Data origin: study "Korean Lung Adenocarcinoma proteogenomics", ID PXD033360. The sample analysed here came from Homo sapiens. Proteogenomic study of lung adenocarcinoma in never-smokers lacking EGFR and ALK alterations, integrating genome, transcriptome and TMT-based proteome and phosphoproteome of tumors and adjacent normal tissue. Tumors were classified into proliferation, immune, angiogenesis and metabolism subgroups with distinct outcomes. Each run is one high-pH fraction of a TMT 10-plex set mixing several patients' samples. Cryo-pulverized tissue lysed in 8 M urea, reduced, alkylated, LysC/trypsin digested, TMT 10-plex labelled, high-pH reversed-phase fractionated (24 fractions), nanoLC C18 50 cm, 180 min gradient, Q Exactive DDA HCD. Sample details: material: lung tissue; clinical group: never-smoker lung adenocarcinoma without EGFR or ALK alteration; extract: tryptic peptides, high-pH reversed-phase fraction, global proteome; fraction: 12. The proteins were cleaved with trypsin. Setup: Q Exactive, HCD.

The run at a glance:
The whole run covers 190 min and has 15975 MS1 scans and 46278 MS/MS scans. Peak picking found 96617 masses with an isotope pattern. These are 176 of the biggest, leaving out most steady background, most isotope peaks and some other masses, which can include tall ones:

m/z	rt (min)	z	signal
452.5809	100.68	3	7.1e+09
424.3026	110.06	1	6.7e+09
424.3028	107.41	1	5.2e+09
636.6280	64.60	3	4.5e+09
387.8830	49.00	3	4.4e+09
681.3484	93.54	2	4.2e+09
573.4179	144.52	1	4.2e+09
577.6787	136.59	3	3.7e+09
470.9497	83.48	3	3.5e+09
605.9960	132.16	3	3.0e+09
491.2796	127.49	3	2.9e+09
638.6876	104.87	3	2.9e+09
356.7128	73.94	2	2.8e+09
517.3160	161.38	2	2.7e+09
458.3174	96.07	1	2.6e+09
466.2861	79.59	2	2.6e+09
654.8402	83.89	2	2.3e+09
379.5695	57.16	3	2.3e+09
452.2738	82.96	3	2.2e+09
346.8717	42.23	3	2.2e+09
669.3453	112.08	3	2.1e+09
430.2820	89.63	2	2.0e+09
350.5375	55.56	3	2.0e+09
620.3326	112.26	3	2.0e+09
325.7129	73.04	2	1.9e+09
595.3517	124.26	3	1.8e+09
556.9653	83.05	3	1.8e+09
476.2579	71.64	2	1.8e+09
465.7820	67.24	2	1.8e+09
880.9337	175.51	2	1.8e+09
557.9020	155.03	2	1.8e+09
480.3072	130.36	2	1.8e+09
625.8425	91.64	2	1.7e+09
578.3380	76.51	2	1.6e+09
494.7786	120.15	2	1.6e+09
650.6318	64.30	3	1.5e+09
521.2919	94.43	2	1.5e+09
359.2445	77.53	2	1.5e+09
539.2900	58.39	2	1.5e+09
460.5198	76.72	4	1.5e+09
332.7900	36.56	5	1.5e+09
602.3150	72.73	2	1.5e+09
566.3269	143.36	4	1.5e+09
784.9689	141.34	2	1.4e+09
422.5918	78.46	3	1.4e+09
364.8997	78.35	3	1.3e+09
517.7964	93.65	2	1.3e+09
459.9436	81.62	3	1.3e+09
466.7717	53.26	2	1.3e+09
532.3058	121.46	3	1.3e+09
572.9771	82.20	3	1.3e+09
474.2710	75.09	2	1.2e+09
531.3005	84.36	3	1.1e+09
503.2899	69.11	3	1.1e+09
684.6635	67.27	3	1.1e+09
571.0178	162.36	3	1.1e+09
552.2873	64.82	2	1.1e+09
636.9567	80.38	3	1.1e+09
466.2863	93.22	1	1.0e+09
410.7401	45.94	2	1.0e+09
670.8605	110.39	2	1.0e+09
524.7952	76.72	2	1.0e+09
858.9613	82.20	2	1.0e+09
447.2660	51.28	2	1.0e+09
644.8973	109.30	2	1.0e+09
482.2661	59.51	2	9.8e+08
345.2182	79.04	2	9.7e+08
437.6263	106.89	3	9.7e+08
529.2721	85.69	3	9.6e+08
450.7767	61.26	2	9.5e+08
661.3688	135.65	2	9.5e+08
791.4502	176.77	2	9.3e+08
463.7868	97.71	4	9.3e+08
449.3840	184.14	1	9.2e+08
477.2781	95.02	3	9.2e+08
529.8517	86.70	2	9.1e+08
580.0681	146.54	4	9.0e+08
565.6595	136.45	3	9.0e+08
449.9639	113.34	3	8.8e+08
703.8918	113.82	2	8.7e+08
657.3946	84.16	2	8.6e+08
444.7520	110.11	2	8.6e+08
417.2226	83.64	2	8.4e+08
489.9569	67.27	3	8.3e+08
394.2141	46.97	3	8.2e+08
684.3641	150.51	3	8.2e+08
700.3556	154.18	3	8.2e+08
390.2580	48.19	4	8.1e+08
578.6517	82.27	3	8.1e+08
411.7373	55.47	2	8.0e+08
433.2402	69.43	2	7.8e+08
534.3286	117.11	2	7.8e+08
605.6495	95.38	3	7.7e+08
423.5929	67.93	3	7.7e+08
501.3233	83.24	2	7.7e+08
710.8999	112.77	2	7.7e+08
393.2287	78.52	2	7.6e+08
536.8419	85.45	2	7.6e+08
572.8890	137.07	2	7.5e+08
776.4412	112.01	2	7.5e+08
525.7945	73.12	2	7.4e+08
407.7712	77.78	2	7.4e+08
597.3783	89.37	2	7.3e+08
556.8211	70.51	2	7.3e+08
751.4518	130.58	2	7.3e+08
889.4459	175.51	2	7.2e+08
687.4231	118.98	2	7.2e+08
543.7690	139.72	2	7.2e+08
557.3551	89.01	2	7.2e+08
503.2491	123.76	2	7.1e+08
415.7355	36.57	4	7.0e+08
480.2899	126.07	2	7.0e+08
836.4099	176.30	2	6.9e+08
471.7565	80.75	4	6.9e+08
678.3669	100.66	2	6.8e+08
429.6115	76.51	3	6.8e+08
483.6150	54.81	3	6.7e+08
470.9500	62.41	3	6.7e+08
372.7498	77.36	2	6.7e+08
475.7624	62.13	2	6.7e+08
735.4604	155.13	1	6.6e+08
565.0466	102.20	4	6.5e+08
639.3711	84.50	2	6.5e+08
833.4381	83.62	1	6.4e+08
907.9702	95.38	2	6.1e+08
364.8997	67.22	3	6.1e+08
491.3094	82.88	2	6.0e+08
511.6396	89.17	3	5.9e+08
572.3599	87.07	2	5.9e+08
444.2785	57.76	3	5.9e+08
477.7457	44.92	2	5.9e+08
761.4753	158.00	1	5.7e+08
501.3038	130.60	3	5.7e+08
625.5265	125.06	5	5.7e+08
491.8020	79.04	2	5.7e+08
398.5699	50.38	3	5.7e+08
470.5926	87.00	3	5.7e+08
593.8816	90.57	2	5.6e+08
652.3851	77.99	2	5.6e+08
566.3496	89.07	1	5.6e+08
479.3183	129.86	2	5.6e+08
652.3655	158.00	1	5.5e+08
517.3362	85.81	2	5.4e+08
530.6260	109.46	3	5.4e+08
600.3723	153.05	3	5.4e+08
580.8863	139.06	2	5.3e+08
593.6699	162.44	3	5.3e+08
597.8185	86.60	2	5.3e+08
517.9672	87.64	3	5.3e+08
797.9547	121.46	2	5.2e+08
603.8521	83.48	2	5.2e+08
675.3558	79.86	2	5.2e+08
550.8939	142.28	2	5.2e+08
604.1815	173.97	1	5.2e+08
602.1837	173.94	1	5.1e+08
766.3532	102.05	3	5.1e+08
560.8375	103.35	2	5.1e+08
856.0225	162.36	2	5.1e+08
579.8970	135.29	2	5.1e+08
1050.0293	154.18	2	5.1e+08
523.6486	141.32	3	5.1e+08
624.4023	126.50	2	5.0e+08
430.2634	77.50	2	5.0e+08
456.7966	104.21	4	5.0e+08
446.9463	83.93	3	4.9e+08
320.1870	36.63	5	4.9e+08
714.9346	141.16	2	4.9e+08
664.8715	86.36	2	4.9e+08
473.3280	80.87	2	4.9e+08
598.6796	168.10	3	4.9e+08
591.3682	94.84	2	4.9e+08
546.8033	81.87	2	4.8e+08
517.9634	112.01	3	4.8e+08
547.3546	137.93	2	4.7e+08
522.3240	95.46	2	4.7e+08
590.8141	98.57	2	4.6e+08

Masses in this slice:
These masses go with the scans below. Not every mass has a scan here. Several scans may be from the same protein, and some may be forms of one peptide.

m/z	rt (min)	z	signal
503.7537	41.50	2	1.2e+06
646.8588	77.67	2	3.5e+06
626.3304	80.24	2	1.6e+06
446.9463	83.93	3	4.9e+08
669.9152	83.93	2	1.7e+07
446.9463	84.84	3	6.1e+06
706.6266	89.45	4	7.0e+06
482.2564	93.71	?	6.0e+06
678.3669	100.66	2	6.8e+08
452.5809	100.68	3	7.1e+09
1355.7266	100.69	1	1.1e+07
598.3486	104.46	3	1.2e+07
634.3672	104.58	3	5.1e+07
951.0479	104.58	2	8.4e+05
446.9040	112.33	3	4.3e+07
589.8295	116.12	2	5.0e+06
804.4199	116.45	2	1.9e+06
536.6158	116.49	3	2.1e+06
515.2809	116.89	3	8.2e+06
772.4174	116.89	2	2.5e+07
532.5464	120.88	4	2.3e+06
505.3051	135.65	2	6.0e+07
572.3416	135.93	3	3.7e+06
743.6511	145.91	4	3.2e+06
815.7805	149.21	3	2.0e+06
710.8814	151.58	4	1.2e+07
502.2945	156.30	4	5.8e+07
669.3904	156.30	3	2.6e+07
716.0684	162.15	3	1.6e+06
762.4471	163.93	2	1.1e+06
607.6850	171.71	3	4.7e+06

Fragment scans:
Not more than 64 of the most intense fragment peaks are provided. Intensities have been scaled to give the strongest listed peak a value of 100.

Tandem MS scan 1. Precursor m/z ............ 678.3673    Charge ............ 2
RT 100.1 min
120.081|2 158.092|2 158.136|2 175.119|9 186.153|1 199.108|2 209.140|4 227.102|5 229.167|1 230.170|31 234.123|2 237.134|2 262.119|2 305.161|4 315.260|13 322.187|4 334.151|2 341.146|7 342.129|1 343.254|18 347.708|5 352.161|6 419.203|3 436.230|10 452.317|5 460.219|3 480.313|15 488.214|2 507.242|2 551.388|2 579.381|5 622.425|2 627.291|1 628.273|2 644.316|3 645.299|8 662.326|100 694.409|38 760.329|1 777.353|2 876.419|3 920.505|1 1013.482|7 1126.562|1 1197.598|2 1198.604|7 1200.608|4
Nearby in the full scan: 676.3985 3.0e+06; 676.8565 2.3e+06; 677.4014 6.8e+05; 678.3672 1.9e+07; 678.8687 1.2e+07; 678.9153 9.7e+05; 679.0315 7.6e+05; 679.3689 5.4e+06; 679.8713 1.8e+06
Candidate sequences: {"(tmt)-LHVDPENFR": "high"}
From: Hemoglobin subunit beta (HBB, P68871) (or a close relative)
Assigned peaks: {"imm. F": 120.081, "y1-NH3": 158.092, "y1": 175.119, "int(PE-CO)": 199.108, "int(HV-CO)": 209.140, "int(PE)": 227.102, "tag ion": 230.170, "int(NF-CO)": 234.123, "int(HV)": 237.134, "int(NF)": 262.119, "y2-NH3": 305.161, "a1": 315.260, "y2": 322.187, "int(PEN)": 341.146, "int(DPE)": 342.129, "b1": 343.254, "b4^2": 347.708, "int(HVD)": 352.161, "y3-NH3": 419.203, "y3": 436.230, "a2": 452.317, "b2": 480.313, "int(PENF)": 488.214, "y8^2": 507.242, "a3": 551.388, "b3": 579.381, "y5-H2O": 644.316, "y5-NH3": 645.299, "y5": 662.326, "b4": 694.409, "y6-NH3": 760.329, "y6": 777.353, "y7": 876.419, "b6": 920.505, "y8": 1013.482}

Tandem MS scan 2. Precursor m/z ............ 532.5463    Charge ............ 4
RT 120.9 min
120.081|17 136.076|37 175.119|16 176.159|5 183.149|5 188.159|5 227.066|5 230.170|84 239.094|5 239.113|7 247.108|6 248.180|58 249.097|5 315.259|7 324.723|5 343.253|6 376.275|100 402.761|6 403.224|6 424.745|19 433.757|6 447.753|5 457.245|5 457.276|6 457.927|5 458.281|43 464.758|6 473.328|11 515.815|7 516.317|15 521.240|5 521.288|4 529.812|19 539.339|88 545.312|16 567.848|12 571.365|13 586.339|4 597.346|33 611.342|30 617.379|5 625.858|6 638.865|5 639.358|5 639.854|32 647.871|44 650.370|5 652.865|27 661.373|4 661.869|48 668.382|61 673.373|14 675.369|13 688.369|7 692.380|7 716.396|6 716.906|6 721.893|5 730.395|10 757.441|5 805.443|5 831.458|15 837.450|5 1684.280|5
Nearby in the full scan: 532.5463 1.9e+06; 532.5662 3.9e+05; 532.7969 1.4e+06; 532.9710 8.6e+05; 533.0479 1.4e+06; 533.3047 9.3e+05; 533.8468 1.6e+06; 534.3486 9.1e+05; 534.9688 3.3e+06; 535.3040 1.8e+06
Candidate sequences: {"(tmt)-IDSFRPLYTHEYK(tmt)": "high"}
From: Translocation protein SEC62 (SEC62, Q99442)
Assigned peaks: {"imm. F": 120.081, "imm. Y": 136.076, "tag ion": 230.170, "int(TH)": 239.113, "a1": 315.259, "b1": 343.253, "y1": 376.275, "y4^2": 403.224, "b5^2": 424.745, "b2": 458.281, "b6-NH3^2": 464.758, "b7^2": 529.812, "y2": 539.339, "b3": 545.312, "b8^2": 611.342, "y3-H2O": 650.370, "b9-H2O^2": 652.865, "b9^2": 661.869, "y3": 668.382, "b4": 692.380, "b10^2": 730.395, "y4": 805.443, "b5-NH3": 831.458}

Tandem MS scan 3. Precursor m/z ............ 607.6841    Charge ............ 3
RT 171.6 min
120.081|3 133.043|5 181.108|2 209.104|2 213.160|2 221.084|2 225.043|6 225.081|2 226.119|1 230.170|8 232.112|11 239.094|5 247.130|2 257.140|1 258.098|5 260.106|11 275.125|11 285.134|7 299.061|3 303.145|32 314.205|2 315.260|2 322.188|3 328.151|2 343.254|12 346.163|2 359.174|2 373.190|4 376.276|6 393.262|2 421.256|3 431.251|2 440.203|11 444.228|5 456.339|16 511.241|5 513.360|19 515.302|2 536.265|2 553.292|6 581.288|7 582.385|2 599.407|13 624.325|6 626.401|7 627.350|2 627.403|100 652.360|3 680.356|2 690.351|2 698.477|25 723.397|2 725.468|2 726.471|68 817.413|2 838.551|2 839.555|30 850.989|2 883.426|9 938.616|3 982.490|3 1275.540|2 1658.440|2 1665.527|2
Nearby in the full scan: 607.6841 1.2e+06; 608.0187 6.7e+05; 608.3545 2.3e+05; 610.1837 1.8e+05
Candidate sequences: {"(tmt)-LLGNVLVC(cam)VLAHHF": "high"}
From: Hemoglobin subunit beta (HBB, P68871) (or a close relative)
Assigned peaks: {"imm. F": 120.081, "imm. C(cam)": 133.043, "int(AH-CO)": 181.108, "int(AH)": 209.104, "int(VL)": 213.160, "tag ion": 230.170, "int(VC(cam)-CO)": 232.112, "int(HH-CO)": 247.130, "int(VC(cam))": 260.106, "int(HH)": 275.125, "y2-H2O": 285.134, "y2": 303.145, "a1": 315.260, "int(LAH)": 322.188, "b1": 343.254, "int(AHH)": 346.163, "int(VC(cam)V)": 359.174, "int(LVC(cam))": 373.190, "int(VLAH)": 421.256, "y3": 440.203, "int(C(cam)VLA)": 444.228, "b2": 456.339, "y4": 511.241, "b3": 513.360, "a4": 599.407, "y5": 624.325, "b4": 627.403, "a5": 698.477, "y6": 723.397, "b5": 726.471, "b6": 839.555, "y7": 883.426, "b7": 938.616, "y8": 982.490}

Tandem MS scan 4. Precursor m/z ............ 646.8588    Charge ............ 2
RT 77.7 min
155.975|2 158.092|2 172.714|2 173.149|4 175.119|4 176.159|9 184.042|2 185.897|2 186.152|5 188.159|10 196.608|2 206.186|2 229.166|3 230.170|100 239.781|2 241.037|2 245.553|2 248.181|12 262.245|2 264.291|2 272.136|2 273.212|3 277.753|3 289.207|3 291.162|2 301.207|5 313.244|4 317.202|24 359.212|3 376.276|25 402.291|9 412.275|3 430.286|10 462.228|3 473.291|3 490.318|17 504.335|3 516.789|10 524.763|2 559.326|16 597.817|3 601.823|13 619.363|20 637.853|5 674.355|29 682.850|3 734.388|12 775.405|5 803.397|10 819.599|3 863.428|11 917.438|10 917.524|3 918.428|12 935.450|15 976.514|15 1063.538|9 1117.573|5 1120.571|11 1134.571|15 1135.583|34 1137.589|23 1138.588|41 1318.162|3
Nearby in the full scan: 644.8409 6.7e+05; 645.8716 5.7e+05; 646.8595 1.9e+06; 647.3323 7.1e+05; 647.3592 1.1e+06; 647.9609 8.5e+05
Candidate sequences: {"(tmt)-SLEDENK(tmt)": "high"}
From: Nestin (NES, P48681)
Assigned peaks: {"tag ion": 230.170, "a1": 289.207, "b1": 317.202, "y1": 376.276, "a2": 402.291, "b2-H2O": 412.275, "b2": 430.286, "y2-NH3": 473.291, "y2": 490.318, "b3": 559.326, "y3": 619.363, "p-H2O^2": 637.853, "b4": 674.355, "y4": 734.388, "a5": 775.405, "b5": 803.397, "y5": 863.428, "b6": 917.438, "y6": 976.514}

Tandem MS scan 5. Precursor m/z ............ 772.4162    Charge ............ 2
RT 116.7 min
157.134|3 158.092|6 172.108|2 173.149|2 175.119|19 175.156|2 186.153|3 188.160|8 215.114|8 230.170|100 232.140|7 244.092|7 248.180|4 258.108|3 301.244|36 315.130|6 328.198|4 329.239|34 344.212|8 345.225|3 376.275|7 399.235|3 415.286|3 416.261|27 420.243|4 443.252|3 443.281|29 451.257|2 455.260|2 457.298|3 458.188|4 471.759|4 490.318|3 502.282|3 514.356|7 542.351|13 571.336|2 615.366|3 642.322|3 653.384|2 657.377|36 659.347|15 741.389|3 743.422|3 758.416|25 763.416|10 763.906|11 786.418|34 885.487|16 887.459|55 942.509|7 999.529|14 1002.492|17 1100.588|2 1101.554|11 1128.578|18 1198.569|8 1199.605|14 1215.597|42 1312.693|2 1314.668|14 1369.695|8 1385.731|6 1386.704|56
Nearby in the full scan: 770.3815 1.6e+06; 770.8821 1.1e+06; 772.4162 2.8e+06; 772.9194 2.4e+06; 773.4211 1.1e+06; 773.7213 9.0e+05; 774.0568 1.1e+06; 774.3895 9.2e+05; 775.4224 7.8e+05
Candidate sequences: {"(tmt)-VNVDEVGGEALGR": "high"}
From: Hemoglobin subunit beta (HBB, P68871) (or a close relative)
Assigned peaks: {"y1-NH3": 158.092, "y1": 175.119, "y2-NH3": 215.114, "tag ion": 230.170, "y2": 232.140, "int(GGE)": 244.092, "int(GEA)": 258.108, "a1": 301.244, "int(GGEA)": 315.130, "y3-NH3": 328.198, "b1": 329.239, "y3": 345.225, "y4-NH3": 399.235, "a2": 415.286, "y4": 416.261, "b2": 443.281, "int(NVDE)": 458.188, "a3": 514.356, "b3": 542.351, "y7-NH3": 642.322, "b4": 657.377, "y7": 659.347, "y8-NH3": 741.389, "y8": 758.416, "p-H2O^2": 763.416, "p-NH3^2": 763.906, "b5": 786.418, "b6": 885.487, "y9": 887.459, "b7": 942.509, "b8": 999.529, "y10": 1002.492, "y11": 1101.554, "b9": 1128.578, "y12-NH3": 1198.569, "b10": 1199.605, "y12": 1215.597, "b11": 1312.693}

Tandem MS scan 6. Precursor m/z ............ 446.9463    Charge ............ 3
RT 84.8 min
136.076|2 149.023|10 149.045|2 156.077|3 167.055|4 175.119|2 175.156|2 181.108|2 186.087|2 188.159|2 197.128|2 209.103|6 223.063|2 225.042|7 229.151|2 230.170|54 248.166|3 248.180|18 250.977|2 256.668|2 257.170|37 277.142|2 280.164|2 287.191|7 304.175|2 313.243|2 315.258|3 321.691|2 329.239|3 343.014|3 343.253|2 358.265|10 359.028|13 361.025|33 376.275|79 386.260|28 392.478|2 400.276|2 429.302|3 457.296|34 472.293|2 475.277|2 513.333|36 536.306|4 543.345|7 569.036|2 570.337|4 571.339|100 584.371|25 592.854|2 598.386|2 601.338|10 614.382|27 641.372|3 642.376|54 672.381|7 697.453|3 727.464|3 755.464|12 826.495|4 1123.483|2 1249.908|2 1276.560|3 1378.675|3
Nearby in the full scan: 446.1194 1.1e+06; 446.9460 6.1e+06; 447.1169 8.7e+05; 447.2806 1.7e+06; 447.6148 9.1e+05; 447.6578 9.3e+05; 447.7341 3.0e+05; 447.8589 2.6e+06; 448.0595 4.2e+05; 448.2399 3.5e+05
Candidate sequences: {"(tmt)-GVANALAHK(tmt)": "high"}
From: Hemoglobin subunit beta (HBB, P68871) (or a close relative)
Assigned peaks: {"int(AH-CO)": 181.108, "int(AN)": 186.087, "int(AH)": 209.103, "tag ion": 230.170, "y2^2": 257.170, "b1": 287.191, "a2": 358.265, "y1": 376.275, "b2": 386.260, "a3": 429.302, "b3": 457.296, "y2": 513.333, "a4": 543.345, "b4": 571.339, "y3": 584.371, "a5": 614.382, "b5": 642.376, "y4": 697.453, "a6": 727.464, "b6": 755.464, "b7": 826.495}

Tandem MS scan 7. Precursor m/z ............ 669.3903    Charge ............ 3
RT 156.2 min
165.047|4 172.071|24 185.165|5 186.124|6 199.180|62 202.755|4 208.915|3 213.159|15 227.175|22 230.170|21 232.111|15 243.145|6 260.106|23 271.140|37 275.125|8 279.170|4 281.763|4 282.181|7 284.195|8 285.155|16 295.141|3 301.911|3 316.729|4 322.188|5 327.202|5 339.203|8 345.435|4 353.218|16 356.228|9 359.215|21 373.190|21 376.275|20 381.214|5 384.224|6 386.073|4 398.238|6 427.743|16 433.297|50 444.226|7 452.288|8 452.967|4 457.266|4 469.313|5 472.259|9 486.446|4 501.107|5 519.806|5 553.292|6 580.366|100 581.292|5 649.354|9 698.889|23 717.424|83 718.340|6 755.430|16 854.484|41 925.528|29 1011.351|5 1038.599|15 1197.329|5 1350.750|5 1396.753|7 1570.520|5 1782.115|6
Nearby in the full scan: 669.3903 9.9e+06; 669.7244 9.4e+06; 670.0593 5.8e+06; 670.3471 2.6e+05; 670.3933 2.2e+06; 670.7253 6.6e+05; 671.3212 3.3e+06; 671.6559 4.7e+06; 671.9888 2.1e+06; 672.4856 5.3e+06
Candidate sequences: {"LLGNVLVC(cam)VLAHHFGK(tmt)": "high"}
From: Hemoglobin subunit beta (HBB, P68871) (or a close relative)
Assigned peaks: {"int(GN)": 172.071, "int(VL-CO)": 185.165, "a2": 199.180, "int(VL)": 213.159, "b2": 227.175, "tag ion": 230.170, "int(VC(cam)-CO)": 232.111, "int(VC(cam))": 260.106, "int(GNV)": 271.140, "int(HH)": 275.125, "b3": 284.195, "int(LGN)": 285.155, "int(LAH)": 322.188, "int(NVL)": 327.202, "y4^2": 359.215, "int(LVC(cam))": 373.190, "y1": 376.275, "b4-NH3": 381.214, "int(LGNV)": 384.224, "b4": 398.238, "y5^2": 427.743, "y2": 433.297, "int(C(cam)VLA)": 444.226, "int(VLVC(cam))": 472.259, "y7^2": 519.806, "y3": 580.366, "y9^2": 649.354, "y10^2": 698.889, "y4": 717.424, "y11^2": 755.430, "y5": 854.484, "y6": 925.528, "y7": 1038.599, "y10": 1396.753}

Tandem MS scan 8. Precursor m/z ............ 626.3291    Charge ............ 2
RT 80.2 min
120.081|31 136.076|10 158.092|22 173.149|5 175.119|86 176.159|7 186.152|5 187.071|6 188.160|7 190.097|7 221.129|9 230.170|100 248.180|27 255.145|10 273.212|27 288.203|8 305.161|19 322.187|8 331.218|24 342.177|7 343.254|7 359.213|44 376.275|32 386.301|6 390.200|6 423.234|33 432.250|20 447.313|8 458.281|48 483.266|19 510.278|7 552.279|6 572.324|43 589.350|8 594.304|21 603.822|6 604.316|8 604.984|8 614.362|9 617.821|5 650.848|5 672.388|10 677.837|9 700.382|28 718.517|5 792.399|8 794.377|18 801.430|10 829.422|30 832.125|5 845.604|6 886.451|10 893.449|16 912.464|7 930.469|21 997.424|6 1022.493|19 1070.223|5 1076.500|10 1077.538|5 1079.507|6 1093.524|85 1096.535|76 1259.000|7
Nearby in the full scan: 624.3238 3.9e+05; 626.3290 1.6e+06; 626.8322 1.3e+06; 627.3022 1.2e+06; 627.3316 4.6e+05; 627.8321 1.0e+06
Candidate sequences: {"(tmt)-EVNQETFR": "high"}
From: Nestin (NES, P48681)
Assigned peaks: {"imm. F": 120.081, "y1-NH3": 158.092, "y1": 175.119, "tag ion": 230.170, "y2-NH3": 305.161, "y2": 322.187, "a1": 331.218, "int(VNQ)": 342.177, "b1": 359.213, "y3": 423.234, "b2": 458.281, "y4": 552.279, "b3": 572.324, "p-NH3^2": 617.821, "a4": 672.388, "b4": 700.382, "y6": 794.377, "a5": 801.430, "b5": 829.422, "y7": 893.449, "b6-H2O": 912.464, "b6": 930.469, "b7": 1077.538}

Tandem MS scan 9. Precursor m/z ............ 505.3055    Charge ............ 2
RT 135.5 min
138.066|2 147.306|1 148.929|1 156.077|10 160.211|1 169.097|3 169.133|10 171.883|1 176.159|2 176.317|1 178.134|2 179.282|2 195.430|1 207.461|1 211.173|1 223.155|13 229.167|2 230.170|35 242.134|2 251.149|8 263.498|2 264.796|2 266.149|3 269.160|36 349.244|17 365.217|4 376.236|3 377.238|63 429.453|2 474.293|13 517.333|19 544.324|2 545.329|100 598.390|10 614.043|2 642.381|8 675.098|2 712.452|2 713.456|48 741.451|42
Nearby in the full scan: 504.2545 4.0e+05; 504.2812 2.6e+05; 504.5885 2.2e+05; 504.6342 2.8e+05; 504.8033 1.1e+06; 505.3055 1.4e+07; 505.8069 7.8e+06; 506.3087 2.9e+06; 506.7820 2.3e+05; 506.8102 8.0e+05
Candidate sequences: {"(tmt)-FPAPVHI": "fairly high"}
From: Serum amyloid P-component (APCS, P02743)
Assigned peaks: {"int(PA)": 169.097, "tag ion": 230.170, "y2-H2O": 251.149, "int(PAP)": 266.149, "y2": 269.160, "a1": 349.244, "int(PAPV)": 365.217, "b1": 377.238, "b2": 474.293, "a3": 517.333, "b3": 545.329, "b4": 642.381, "a5": 713.456, "b5": 741.451}

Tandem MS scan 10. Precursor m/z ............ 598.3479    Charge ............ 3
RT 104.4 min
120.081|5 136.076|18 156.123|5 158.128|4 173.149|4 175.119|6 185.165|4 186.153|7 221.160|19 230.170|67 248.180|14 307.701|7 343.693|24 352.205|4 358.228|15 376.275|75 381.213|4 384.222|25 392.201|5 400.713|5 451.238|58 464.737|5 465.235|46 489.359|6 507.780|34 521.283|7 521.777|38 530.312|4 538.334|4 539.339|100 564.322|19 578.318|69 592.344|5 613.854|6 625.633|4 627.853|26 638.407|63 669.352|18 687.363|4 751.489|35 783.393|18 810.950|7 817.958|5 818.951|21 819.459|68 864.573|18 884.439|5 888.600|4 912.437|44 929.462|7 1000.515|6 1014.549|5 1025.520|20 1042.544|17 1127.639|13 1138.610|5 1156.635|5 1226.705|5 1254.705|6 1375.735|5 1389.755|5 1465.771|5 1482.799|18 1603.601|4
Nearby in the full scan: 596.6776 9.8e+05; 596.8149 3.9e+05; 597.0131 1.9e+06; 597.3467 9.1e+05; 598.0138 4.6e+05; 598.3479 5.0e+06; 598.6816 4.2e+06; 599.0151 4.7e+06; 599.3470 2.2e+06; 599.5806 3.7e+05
Candidate sequences: {"(tmt)-QGRDNELLVYK(tmt)": "high"}
From: Serum amyloid P-component (APCS, P02743)
Assigned peaks: {"imm. Y": 136.076, "tag ion": 230.170, "b4^2": 343.693, "b1": 358.228, "y1": 376.275, "b5-NH3^2": 392.201, "b5^2": 400.713, "b6^2": 465.235, "b7^2": 521.777, "y2": 539.339, "b8^2": 578.318, "p-H2O^3": 592.344, "b9^2": 627.853, "y3": 638.407, "b4-NH3": 669.352, "y4": 751.489, "b5-NH3": 783.393, "y5": 864.573, "b6-NH3": 912.437, "b6": 929.462, "a7": 1014.549, "b7-NH3": 1025.520, "b7": 1042.544, "b8-NH3": 1138.610, "a9": 1226.705, "b9": 1254.705}

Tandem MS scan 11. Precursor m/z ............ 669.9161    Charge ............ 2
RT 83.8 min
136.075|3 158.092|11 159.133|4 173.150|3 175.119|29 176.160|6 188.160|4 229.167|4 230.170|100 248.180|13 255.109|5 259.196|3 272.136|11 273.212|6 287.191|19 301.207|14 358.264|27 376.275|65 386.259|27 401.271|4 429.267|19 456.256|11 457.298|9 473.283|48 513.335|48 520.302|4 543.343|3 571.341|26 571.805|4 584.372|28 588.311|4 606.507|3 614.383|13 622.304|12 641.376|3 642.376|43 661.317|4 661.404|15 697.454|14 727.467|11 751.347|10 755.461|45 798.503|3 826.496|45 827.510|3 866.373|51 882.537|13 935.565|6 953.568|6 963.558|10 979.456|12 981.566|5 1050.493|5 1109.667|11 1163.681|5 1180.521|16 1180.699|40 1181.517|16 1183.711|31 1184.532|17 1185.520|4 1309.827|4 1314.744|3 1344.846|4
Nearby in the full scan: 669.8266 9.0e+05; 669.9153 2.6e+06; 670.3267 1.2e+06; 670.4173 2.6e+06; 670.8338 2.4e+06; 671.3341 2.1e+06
Same neutral mass as scan 6, in a different charge state. The peaks in common include scan 6's b4, b5, b6, b7, y1, y2, y3 and y4.
Candidate sequences: {"(tmt)-GVANALAHK(tmt)": "high"}
From: Hemoglobin subunit beta (HBB, P68871) (or a close relative)
Assigned peaks: {"tag ion": 230.170, "a1": 259.196, "b1": 287.191, "a2": 358.264, "y1": 376.275, "b2": 386.259, "b3": 457.298, "y2": 513.335, "a4": 543.343, "b4": 571.341, "y3": 584.372, "a5": 614.383, "b5": 642.376, "p-NH3^2": 661.404, "y4": 697.454, "a6": 727.467, "b6": 755.461, "a7": 798.503, "b7": 826.496, "y6": 882.537, "a8": 935.565, "y7": 953.568, "b8": 963.558}

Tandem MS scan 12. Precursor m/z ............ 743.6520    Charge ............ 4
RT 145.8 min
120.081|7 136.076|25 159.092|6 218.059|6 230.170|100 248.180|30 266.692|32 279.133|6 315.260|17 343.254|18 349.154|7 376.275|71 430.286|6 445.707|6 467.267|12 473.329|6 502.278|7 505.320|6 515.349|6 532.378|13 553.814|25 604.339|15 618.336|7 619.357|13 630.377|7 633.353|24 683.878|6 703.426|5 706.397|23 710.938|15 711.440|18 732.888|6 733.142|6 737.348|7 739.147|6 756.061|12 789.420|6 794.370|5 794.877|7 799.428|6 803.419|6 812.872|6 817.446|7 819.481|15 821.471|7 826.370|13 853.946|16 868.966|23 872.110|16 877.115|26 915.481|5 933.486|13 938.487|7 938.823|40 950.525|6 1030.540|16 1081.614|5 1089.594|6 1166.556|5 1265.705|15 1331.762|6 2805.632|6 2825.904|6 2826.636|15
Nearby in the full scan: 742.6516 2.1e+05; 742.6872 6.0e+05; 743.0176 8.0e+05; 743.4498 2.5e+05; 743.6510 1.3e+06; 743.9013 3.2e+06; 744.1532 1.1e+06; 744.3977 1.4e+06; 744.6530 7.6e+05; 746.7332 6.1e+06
Candidate sequences: {"(tmt)-ISFELMREPC(cam)ITPSGITYDRK(tmt)": "high"}
From: E3 ubiquitin-protein ligase CHIP (STUB1, Q9UNE7)
Assigned peaks: {"imm. F": 120.081, "imm. Y": 136.076, "tag ion": 230.170, "y2^2": 266.692, "a1": 315.260, "b1": 343.254, "y1": 376.275, "b2": 430.286, "y2-NH3": 515.349, "y2": 532.378, "b7^2": 553.814, "b8^2": 618.336, "y3-NH3": 630.377, "y9^2": 633.353, "y10^2": 683.878, "b4": 706.397, "p-H2O^4": 739.147, "y17^3": 756.061, "b11^2": 803.419, "b5": 819.481, "b12^2": 853.946, "y13^2": 868.966, "y20^3": 877.115, "y14^2": 933.486, "b6": 950.525, "y7": 1081.614, "b7-NH3": 1089.594, "y9": 1265.705}

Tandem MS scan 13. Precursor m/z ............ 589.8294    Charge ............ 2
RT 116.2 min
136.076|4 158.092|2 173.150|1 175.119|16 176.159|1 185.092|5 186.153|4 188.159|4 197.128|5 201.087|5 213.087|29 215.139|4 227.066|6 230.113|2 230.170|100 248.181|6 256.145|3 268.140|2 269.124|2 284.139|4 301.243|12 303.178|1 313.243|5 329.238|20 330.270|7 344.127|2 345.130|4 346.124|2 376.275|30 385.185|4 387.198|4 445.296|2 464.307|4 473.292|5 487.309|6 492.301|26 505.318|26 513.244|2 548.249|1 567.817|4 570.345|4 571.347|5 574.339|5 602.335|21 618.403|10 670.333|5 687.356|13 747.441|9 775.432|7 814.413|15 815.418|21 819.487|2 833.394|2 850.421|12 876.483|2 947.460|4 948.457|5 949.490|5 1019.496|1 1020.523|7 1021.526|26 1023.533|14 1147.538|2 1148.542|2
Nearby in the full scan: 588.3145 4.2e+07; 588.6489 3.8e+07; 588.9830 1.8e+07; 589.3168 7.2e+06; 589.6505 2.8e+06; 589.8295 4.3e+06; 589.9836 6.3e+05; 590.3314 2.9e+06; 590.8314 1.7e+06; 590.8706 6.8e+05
Candidate sequences: {"(tmt)-VYPWTQR": "fairly high"}
From: Hemoglobin subunit beta (HBB, P68871) (or a close relative)
Assigned peaks: {"imm. Y": 136.076, "y1-NH3": 158.092, "y1": 175.119, "tag ion": 230.170, "a1": 301.243, "y2": 303.178, "b1": 329.238, "int(PWT)": 385.185, "y3-NH3": 387.198, "a2": 464.307, "b2": 492.301, "int(PWTQ)": 513.244, "int(YPWT)": 548.249, "b3-H2O": 571.347, "y5-NH3": 670.333, "y5": 687.356, "a4": 747.441, "b4": 775.432, "y6-NH3": 833.394, "y6": 850.421, "b5": 876.483}

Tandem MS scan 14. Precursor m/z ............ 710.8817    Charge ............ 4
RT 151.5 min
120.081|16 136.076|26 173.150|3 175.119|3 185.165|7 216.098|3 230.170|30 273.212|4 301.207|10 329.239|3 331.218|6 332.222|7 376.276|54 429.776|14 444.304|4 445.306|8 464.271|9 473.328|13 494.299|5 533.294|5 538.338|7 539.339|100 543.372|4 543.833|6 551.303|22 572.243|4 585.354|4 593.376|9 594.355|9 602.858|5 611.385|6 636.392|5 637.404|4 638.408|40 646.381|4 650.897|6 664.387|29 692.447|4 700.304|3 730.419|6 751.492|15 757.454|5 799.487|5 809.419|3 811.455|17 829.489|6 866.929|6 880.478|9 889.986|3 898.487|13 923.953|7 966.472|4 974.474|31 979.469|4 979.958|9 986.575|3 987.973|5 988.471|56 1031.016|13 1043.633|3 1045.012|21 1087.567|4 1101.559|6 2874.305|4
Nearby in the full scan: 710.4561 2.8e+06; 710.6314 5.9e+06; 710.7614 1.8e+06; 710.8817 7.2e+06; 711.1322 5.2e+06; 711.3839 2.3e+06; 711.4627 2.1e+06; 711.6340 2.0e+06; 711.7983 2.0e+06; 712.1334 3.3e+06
Candidate sequences: {"(tmt)-AYSLFSYNTQGRDNELLVYK(tmt) as its M+1 isotope": "high"}
From: Serum amyloid P-component (APCS, P02743)
Assigned peaks: {"imm. F": 120.081, "imm. Y": 136.076, "int(NT)": 216.098, "tag ion": 230.170, "a1": 273.212, "b1": 301.207, "y1": 376.276, "b2": 464.271, "b3-H2O": 533.294, "y2": 539.339, "b3": 551.303, "a4": 636.392, "y3": 638.408, "b4-H2O": 646.381, "b4": 664.387, "y4": 751.492, "b12^2": 809.419, "b5": 811.455, "b13^2": 866.929, "b6-H2O": 880.478, "y13^2": 889.986, "b6": 898.487, "b14^2": 923.953, "b15-H2O^2": 979.469, "b15-NH3^2": 979.958, "b15^2": 988.471, "b16^2": 1045.012, "b17^2": 1101.559}

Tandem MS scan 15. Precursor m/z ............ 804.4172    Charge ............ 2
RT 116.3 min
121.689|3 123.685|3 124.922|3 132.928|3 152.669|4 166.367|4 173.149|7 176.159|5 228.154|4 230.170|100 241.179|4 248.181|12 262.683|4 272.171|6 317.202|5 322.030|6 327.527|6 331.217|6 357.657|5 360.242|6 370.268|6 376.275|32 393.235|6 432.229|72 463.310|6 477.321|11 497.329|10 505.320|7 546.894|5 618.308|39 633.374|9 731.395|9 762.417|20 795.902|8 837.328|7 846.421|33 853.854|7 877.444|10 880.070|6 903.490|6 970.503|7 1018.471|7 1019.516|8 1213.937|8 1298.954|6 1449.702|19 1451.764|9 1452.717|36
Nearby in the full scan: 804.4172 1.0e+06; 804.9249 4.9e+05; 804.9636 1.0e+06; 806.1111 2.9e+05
Candidate sequences: {"(tmt)-SDWIDEQEK(tmt)": "high"}
From: Interleukin enhancer-binding factor 3 (ILF3, Q12906)
Assigned peaks: {"tag ion": 230.170, "b1": 317.202, "y1": 376.275, "b2": 432.229, "y2": 505.320, "b3": 618.308, "y3": 633.374, "b4": 731.395, "y4": 762.417, "p-NH3^2": 795.902, "b5": 846.421, "y5": 877.444}

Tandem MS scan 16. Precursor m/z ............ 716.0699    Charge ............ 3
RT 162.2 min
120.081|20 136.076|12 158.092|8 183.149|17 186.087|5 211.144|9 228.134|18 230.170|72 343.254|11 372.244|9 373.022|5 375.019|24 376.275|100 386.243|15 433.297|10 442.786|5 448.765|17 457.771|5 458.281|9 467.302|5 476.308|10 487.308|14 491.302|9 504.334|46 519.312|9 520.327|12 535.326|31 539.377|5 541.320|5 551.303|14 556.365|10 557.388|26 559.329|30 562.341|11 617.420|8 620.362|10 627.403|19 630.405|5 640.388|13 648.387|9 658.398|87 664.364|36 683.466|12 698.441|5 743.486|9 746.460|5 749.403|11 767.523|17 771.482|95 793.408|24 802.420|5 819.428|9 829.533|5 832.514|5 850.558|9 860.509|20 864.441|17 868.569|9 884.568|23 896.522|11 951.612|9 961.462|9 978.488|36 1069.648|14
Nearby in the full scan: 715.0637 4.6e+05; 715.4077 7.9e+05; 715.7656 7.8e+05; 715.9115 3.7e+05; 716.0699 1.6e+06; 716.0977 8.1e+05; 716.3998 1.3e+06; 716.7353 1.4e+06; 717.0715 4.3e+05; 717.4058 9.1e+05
Candidate sequences: {"(tmt)-DITVILNAVNAEC(cam)QK(tmt)": "high"}
From: ATP-dependent DNA helicase DDX31 (DDX31, Q9H8H2)
Assigned peaks: {"int(NA-CO)": 158.092, "int(NA)": 186.087, "int(LN)": 228.134, "tag ion": 230.170, "y1": 376.275, "b2": 458.281, "y2-NH3": 487.308, "y2": 504.334, "b3-H2O": 541.320, "b3": 559.329, "a4": 630.405, "b4-H2O": 640.388, "b4": 658.398, "y3": 664.364, "a5": 743.486, "b5": 771.482, "y4": 793.408, "y5": 864.441, "b6": 884.568, "y6-NH3": 961.462, "y6": 978.488, "b8": 1069.648}

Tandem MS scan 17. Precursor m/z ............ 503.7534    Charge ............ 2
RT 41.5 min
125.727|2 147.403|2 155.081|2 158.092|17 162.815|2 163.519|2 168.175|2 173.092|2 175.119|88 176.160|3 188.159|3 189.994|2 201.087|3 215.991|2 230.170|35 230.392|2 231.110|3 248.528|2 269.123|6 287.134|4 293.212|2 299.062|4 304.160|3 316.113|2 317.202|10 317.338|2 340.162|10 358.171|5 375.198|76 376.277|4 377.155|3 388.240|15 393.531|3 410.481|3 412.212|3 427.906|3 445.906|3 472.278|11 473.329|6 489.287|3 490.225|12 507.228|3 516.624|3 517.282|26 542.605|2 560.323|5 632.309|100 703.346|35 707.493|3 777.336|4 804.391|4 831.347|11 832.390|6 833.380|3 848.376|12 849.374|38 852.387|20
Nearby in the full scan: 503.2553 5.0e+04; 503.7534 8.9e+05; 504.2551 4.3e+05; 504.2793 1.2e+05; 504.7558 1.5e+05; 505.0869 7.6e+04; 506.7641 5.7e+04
Candidate sequences: {"(tmt)-SAEDAER": "high"}
From: Protein DDI1 homolog 2 (DDI2, Q5TDH0) (or a close relative)
Assigned peaks: {"y1-NH3": 158.092, "int(AE-CO)": 173.092, "y1": 175.119, "int(AE)": 201.087, "tag ion": 230.170, "y2-NH3": 287.134, "y2": 304.160, "int(AED)": 316.113, "b1": 317.202, "y3-NH3": 358.171, "y3": 375.198, "b2": 388.240, "a3": 489.287, "y4": 490.225, "b3": 517.282, "b4": 632.309, "b5": 703.346, "a6": 804.391, "b6": 832.390}

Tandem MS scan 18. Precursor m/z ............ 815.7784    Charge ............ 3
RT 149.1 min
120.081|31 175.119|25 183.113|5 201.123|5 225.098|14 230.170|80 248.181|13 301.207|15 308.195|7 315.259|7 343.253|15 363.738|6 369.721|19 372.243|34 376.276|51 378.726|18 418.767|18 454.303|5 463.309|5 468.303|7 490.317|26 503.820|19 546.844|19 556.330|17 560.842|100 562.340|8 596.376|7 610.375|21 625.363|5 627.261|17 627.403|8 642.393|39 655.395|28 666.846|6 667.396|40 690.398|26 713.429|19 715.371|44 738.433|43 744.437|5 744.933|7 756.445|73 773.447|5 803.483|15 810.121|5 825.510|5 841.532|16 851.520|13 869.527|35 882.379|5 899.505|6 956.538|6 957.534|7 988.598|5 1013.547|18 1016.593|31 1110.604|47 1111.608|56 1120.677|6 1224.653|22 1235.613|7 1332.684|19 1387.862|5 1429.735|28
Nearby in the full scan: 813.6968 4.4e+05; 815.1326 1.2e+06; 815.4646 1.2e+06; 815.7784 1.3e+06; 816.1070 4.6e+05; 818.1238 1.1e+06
Candidate sequences: {"(tmt)-AAPSVTLFPPSSEELQ(deam)ANK(tmt)": "low", "(tmt)-AAPSVTLFPPSSEELQAN(deam)K(tmt)": "very low"}
From: Immunoglobulin lambda constant 2 (IGLC2, P0DOY2) (or a close relative), if the peptide is right
Assigned peaks for the first candidate: {"imm. F": 120.081, "int(VT-H2O)": 183.113, "int(VT)": 201.123, "tag ion": 230.170, "b1": 301.207, "b2": 372.243, "y1": 376.276, "y2": 490.317, "b4": 556.330, "int(PPSSEE)": 627.261, "a5": 627.403, "b5": 655.395, "y10^2": 666.846, "y4": 690.398, "y11^2": 715.371, "b6-H2O": 738.433, "b6": 756.445, "y5": 803.483, "a7": 841.532, "b7-H2O": 851.520, "b7": 869.527, "a8": 988.598, "b8": 1016.593, "y10": 1332.684, "y11": 1429.735}

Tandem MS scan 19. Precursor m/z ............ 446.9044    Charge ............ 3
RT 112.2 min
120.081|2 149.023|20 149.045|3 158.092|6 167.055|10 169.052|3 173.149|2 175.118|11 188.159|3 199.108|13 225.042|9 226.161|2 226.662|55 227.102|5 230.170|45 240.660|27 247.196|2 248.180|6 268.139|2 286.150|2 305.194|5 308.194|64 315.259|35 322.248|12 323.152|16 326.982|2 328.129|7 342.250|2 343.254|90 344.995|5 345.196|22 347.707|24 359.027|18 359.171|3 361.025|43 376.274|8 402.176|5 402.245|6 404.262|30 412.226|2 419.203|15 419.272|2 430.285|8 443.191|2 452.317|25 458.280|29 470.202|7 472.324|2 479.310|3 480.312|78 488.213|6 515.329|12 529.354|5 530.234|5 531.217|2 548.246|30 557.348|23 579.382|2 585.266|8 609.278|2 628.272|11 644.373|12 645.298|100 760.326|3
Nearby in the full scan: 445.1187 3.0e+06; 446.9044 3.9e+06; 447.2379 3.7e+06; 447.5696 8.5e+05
Relative to scan 1, the neutral mass is about 17.03 Da lighter. Shared peaks include that scan's b1, b2, b3, b4^2 and y1. Shifted by that mass: that scan's y3 to 419.203, y5 to 645.298, y6 to 760.326.
Candidate sequences: {"(tmt)-LHVDPEN(-nh3)FR": "medium"}
From: Hemoglobin subunit beta (HBB, P68871) (or a close relative), if the peptide is right
Assigned peaks: {"imm. F": 120.081, "y1-NH3": 158.092, "y1": 175.118, "int(PE-CO)": 199.108, "int(PE)": 227.102, "tag ion": 230.170, "b2^2": 240.660, "a1": 315.259, "y5^2": 323.152, "b1": 343.254, "b4^2": 347.707, "y3-NH3": 402.176, "y3": 419.203, "a2": 452.317, "b2": 480.312, "y4-H2O": 530.234, "y4-NH3": 531.217, "y4": 548.246, "b3": 579.382, "y5-NH3": 628.272, "y5": 645.298, "y6": 760.326}

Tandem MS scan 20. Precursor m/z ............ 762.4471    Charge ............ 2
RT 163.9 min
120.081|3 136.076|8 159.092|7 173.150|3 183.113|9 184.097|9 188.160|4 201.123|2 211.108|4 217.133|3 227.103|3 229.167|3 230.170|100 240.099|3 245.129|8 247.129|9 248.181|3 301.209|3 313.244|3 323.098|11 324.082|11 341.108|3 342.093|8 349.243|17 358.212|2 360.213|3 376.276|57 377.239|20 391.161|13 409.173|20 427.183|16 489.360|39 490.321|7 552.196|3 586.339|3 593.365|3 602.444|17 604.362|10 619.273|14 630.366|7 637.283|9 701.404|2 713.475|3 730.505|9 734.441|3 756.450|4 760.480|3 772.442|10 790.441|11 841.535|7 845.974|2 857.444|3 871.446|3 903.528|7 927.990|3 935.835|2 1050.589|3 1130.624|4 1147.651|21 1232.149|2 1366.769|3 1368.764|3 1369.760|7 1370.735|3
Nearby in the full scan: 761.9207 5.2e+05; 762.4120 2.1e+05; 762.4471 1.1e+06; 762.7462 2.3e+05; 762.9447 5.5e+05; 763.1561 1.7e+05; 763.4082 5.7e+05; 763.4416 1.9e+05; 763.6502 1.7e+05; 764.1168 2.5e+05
Candidate sequences: {"(tmt)-FPFLWNNK(tmt)": "fairly high"}
From: Anaphase-promoting complex subunit 4 (ANAPC4, Q9UJX5)
Assigned peaks: {"imm. F": 120.081, "imm. W": 159.092, "tag ion": 230.170, "a1": 349.243, "int(PFL)": 358.212, "y1": 376.276, "b1": 377.239, "y2": 490.321, "a3": 593.365, "y3": 604.362, "b4": 734.441, "y4": 790.441, "y5": 903.528, "y6": 1050.589, "y7-NH3": 1130.624, "y7": 1147.651}

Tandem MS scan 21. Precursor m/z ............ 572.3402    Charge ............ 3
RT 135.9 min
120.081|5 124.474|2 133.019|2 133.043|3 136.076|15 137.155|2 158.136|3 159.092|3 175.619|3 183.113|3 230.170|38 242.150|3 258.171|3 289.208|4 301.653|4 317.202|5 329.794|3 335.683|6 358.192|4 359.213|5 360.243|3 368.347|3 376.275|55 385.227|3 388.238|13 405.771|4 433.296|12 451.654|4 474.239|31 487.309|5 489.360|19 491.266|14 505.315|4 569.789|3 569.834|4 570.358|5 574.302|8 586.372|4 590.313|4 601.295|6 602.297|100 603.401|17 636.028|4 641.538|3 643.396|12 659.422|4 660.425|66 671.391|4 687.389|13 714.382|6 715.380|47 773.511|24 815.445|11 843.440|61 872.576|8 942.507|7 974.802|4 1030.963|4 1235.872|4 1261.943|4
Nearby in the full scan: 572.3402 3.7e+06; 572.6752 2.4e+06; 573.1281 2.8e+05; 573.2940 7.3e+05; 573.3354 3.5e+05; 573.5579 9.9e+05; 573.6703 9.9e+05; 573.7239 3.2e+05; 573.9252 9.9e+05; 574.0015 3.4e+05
Candidate sequences: {"(tmt)-EDQIQVIGNLK(tmt)": "high"}
From: Talin-2 (TLN2, Q9Y4G6)
Assigned peaks: {"tag ion": 230.170, "int(QI)": 242.150, "b1": 359.213, "y1": 376.275, "b2": 474.239, "y2": 489.360, "a3": 574.302, "y3-NH3": 586.372, "b3": 602.297, "y3": 603.401, "y4-NH3": 643.396, "y4": 660.425, "a4": 687.389, "b4": 715.380, "y5": 773.511, "a5": 815.445, "b5": 843.440, "y6": 872.576, "b6": 942.507}

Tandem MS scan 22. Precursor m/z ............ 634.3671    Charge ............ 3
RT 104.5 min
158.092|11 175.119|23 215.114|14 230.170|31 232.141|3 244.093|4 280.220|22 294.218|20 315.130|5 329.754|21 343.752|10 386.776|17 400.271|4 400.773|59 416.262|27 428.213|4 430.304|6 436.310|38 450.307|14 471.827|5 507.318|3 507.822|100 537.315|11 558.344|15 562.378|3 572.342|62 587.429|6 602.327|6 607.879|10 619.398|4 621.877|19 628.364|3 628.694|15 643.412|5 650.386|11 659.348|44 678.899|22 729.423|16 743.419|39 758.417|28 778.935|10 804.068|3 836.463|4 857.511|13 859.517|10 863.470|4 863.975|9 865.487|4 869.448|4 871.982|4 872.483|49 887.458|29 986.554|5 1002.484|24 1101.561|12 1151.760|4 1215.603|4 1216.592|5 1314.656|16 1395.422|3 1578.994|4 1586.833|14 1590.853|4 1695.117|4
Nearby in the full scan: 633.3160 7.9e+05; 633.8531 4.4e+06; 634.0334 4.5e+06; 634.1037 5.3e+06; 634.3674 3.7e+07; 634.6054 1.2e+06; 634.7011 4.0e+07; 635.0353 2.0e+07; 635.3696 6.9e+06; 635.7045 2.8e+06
Against scan 5, the neutral mass is about 357.26 Da heavier. Shared peaks include that scan's y2, y4, y7, y8, y9, y10, y11 and y12.
Candidate sequences: {"(tmt)-K(tmt)VNVDEVGGEALGR": "high"}
From: Hemoglobin subunit beta (HBB, P68871) (or a close relative)
Assigned peaks: {"y1-NH3": 158.092, "y1": 175.119, "y2-NH3": 215.114, "tag ion": 230.170, "y2": 232.141, "int(GGE)": 244.093, "b1^2": 294.218, "int(GGEA)": 315.130, "b2^2": 343.752, "b3^2": 400.773, "y4": 416.262, "int(VNVD)": 428.213, "b4^2": 450.307, "b5^2": 507.822, "b6^2": 572.342, "b1": 587.429, "y6": 602.327, "b7^2": 621.877, "p-H2O^3": 628.364, "p-NH3^3": 628.694, "b8^2": 650.386, "y7": 659.348, "b9^2": 678.899, "b10^2": 743.419, "y8": 758.417, "b11^2": 778.935, "y9-H2O": 869.448, "y9": 887.458, "y10": 1002.484, "y11": 1101.561, "y12": 1215.603, "y13": 1314.656}

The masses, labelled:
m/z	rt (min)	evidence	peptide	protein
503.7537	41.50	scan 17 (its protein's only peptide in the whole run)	(tmt)-SAEDAER	DDI2 (or a close relative) (rests on one peptide)
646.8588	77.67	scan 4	(tmt)-SLEDENK(tmt)	NES
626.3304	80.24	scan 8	(tmt)-EVNQETFR	NES
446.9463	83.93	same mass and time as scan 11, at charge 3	(tmt)-GVANALAHK(tmt)	HBB (or a close relative)
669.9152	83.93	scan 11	(tmt)-GVANALAHK(tmt)	HBB (or a close relative)
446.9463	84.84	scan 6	(tmt)-GVANALAHK(tmt)	HBB (or a close relative)
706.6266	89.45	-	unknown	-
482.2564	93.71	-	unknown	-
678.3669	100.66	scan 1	(tmt)-LHVDPENFR	HBB (or a close relative)
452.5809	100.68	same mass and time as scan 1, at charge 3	(tmt)-LHVDPENFR	HBB (or a close relative)
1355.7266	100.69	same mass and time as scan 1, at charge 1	(tmt)-LHVDPENFR	HBB (or a close relative)
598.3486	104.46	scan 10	(tmt)-QGRDNELLVYK(tmt)	APCS
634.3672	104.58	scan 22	(tmt)-K(tmt)VNVDEVGGEALGR	HBB (or a close relative)
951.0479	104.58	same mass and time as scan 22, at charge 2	(tmt)-K(tmt)VNVDEVGGEALGR	HBB (or a close relative)
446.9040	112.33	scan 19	(tmt)-LHVDPEN(-nh3)FR (uncertain)	HBB (or a close relative), if the peptide is right
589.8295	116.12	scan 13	(tmt)-VYPWTQR	HBB (or a close relative)
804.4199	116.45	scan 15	(tmt)-SDWIDEQEK(tmt)	ILF3
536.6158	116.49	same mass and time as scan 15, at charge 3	(tmt)-SDWIDEQEK(tmt)	ILF3
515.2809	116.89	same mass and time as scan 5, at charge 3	(tmt)-VNVDEVGGEALGR	HBB (or a close relative)
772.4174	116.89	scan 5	(tmt)-VNVDEVGGEALGR	HBB (or a close relative)
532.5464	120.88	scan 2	(tmt)-IDSFRPLYTHEYK(tmt)	SEC62
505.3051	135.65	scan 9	(tmt)-FPAPVHI	APCS
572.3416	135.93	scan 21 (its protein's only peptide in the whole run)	(tmt)-EDQIQVIGNLK(tmt)	TLN2 (rests on one peptide)
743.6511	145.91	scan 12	(tmt)-ISFELMREPC(cam)ITPSGITYDRK(tmt)	STUB1
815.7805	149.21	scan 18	(tmt)-AAPSVTLFPPSSEELQ(deam)ANK(tmt) (only a guess)	IGLC2 (or a close relative), if the peptide is right
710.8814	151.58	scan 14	(tmt)-AYSLFSYNTQGRDNELLVYK(tmt) as its M+1 isotope	APCS
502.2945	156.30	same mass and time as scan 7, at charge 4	LLGNVLVC(cam)VLAHHFGK(tmt)	HBB (or a close relative)
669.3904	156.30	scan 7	LLGNVLVC(cam)VLAHHFGK(tmt)	HBB (or a close relative)
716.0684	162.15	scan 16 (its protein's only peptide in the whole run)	(tmt)-DITVILNAVNAEC(cam)QK(tmt)	DDX31 (rests on one peptide)
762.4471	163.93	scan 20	(tmt)-FPFLWNNK(tmt)	ANAPC4
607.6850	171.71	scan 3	(tmt)-LLGNVLVC(cam)VLAHHF	HBB (or a close relative)

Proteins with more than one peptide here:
- Scans 1, 3, 5, 6, 7, 11, 13 and 22: 7 peptides of Hemoglobin subunit beta (HBB, P68871). These scans cover residues 18-31, 35-41, 97-121 and 137-145 of its 147 residues. 3 of the peptides could also come from a close relative. Scan 19 may belong here too.
- Scans 4 and 8: 2 peptides of Nestin (NES, P48681). These scans cover residues 702-708 and 875-882 of its 1621 residues.
- Scans 9, 10 and 14: 3 peptides of Serum amyloid P-component (APCS, P02743). These scans cover residues 65-84 and 107-113 of its 223 residues.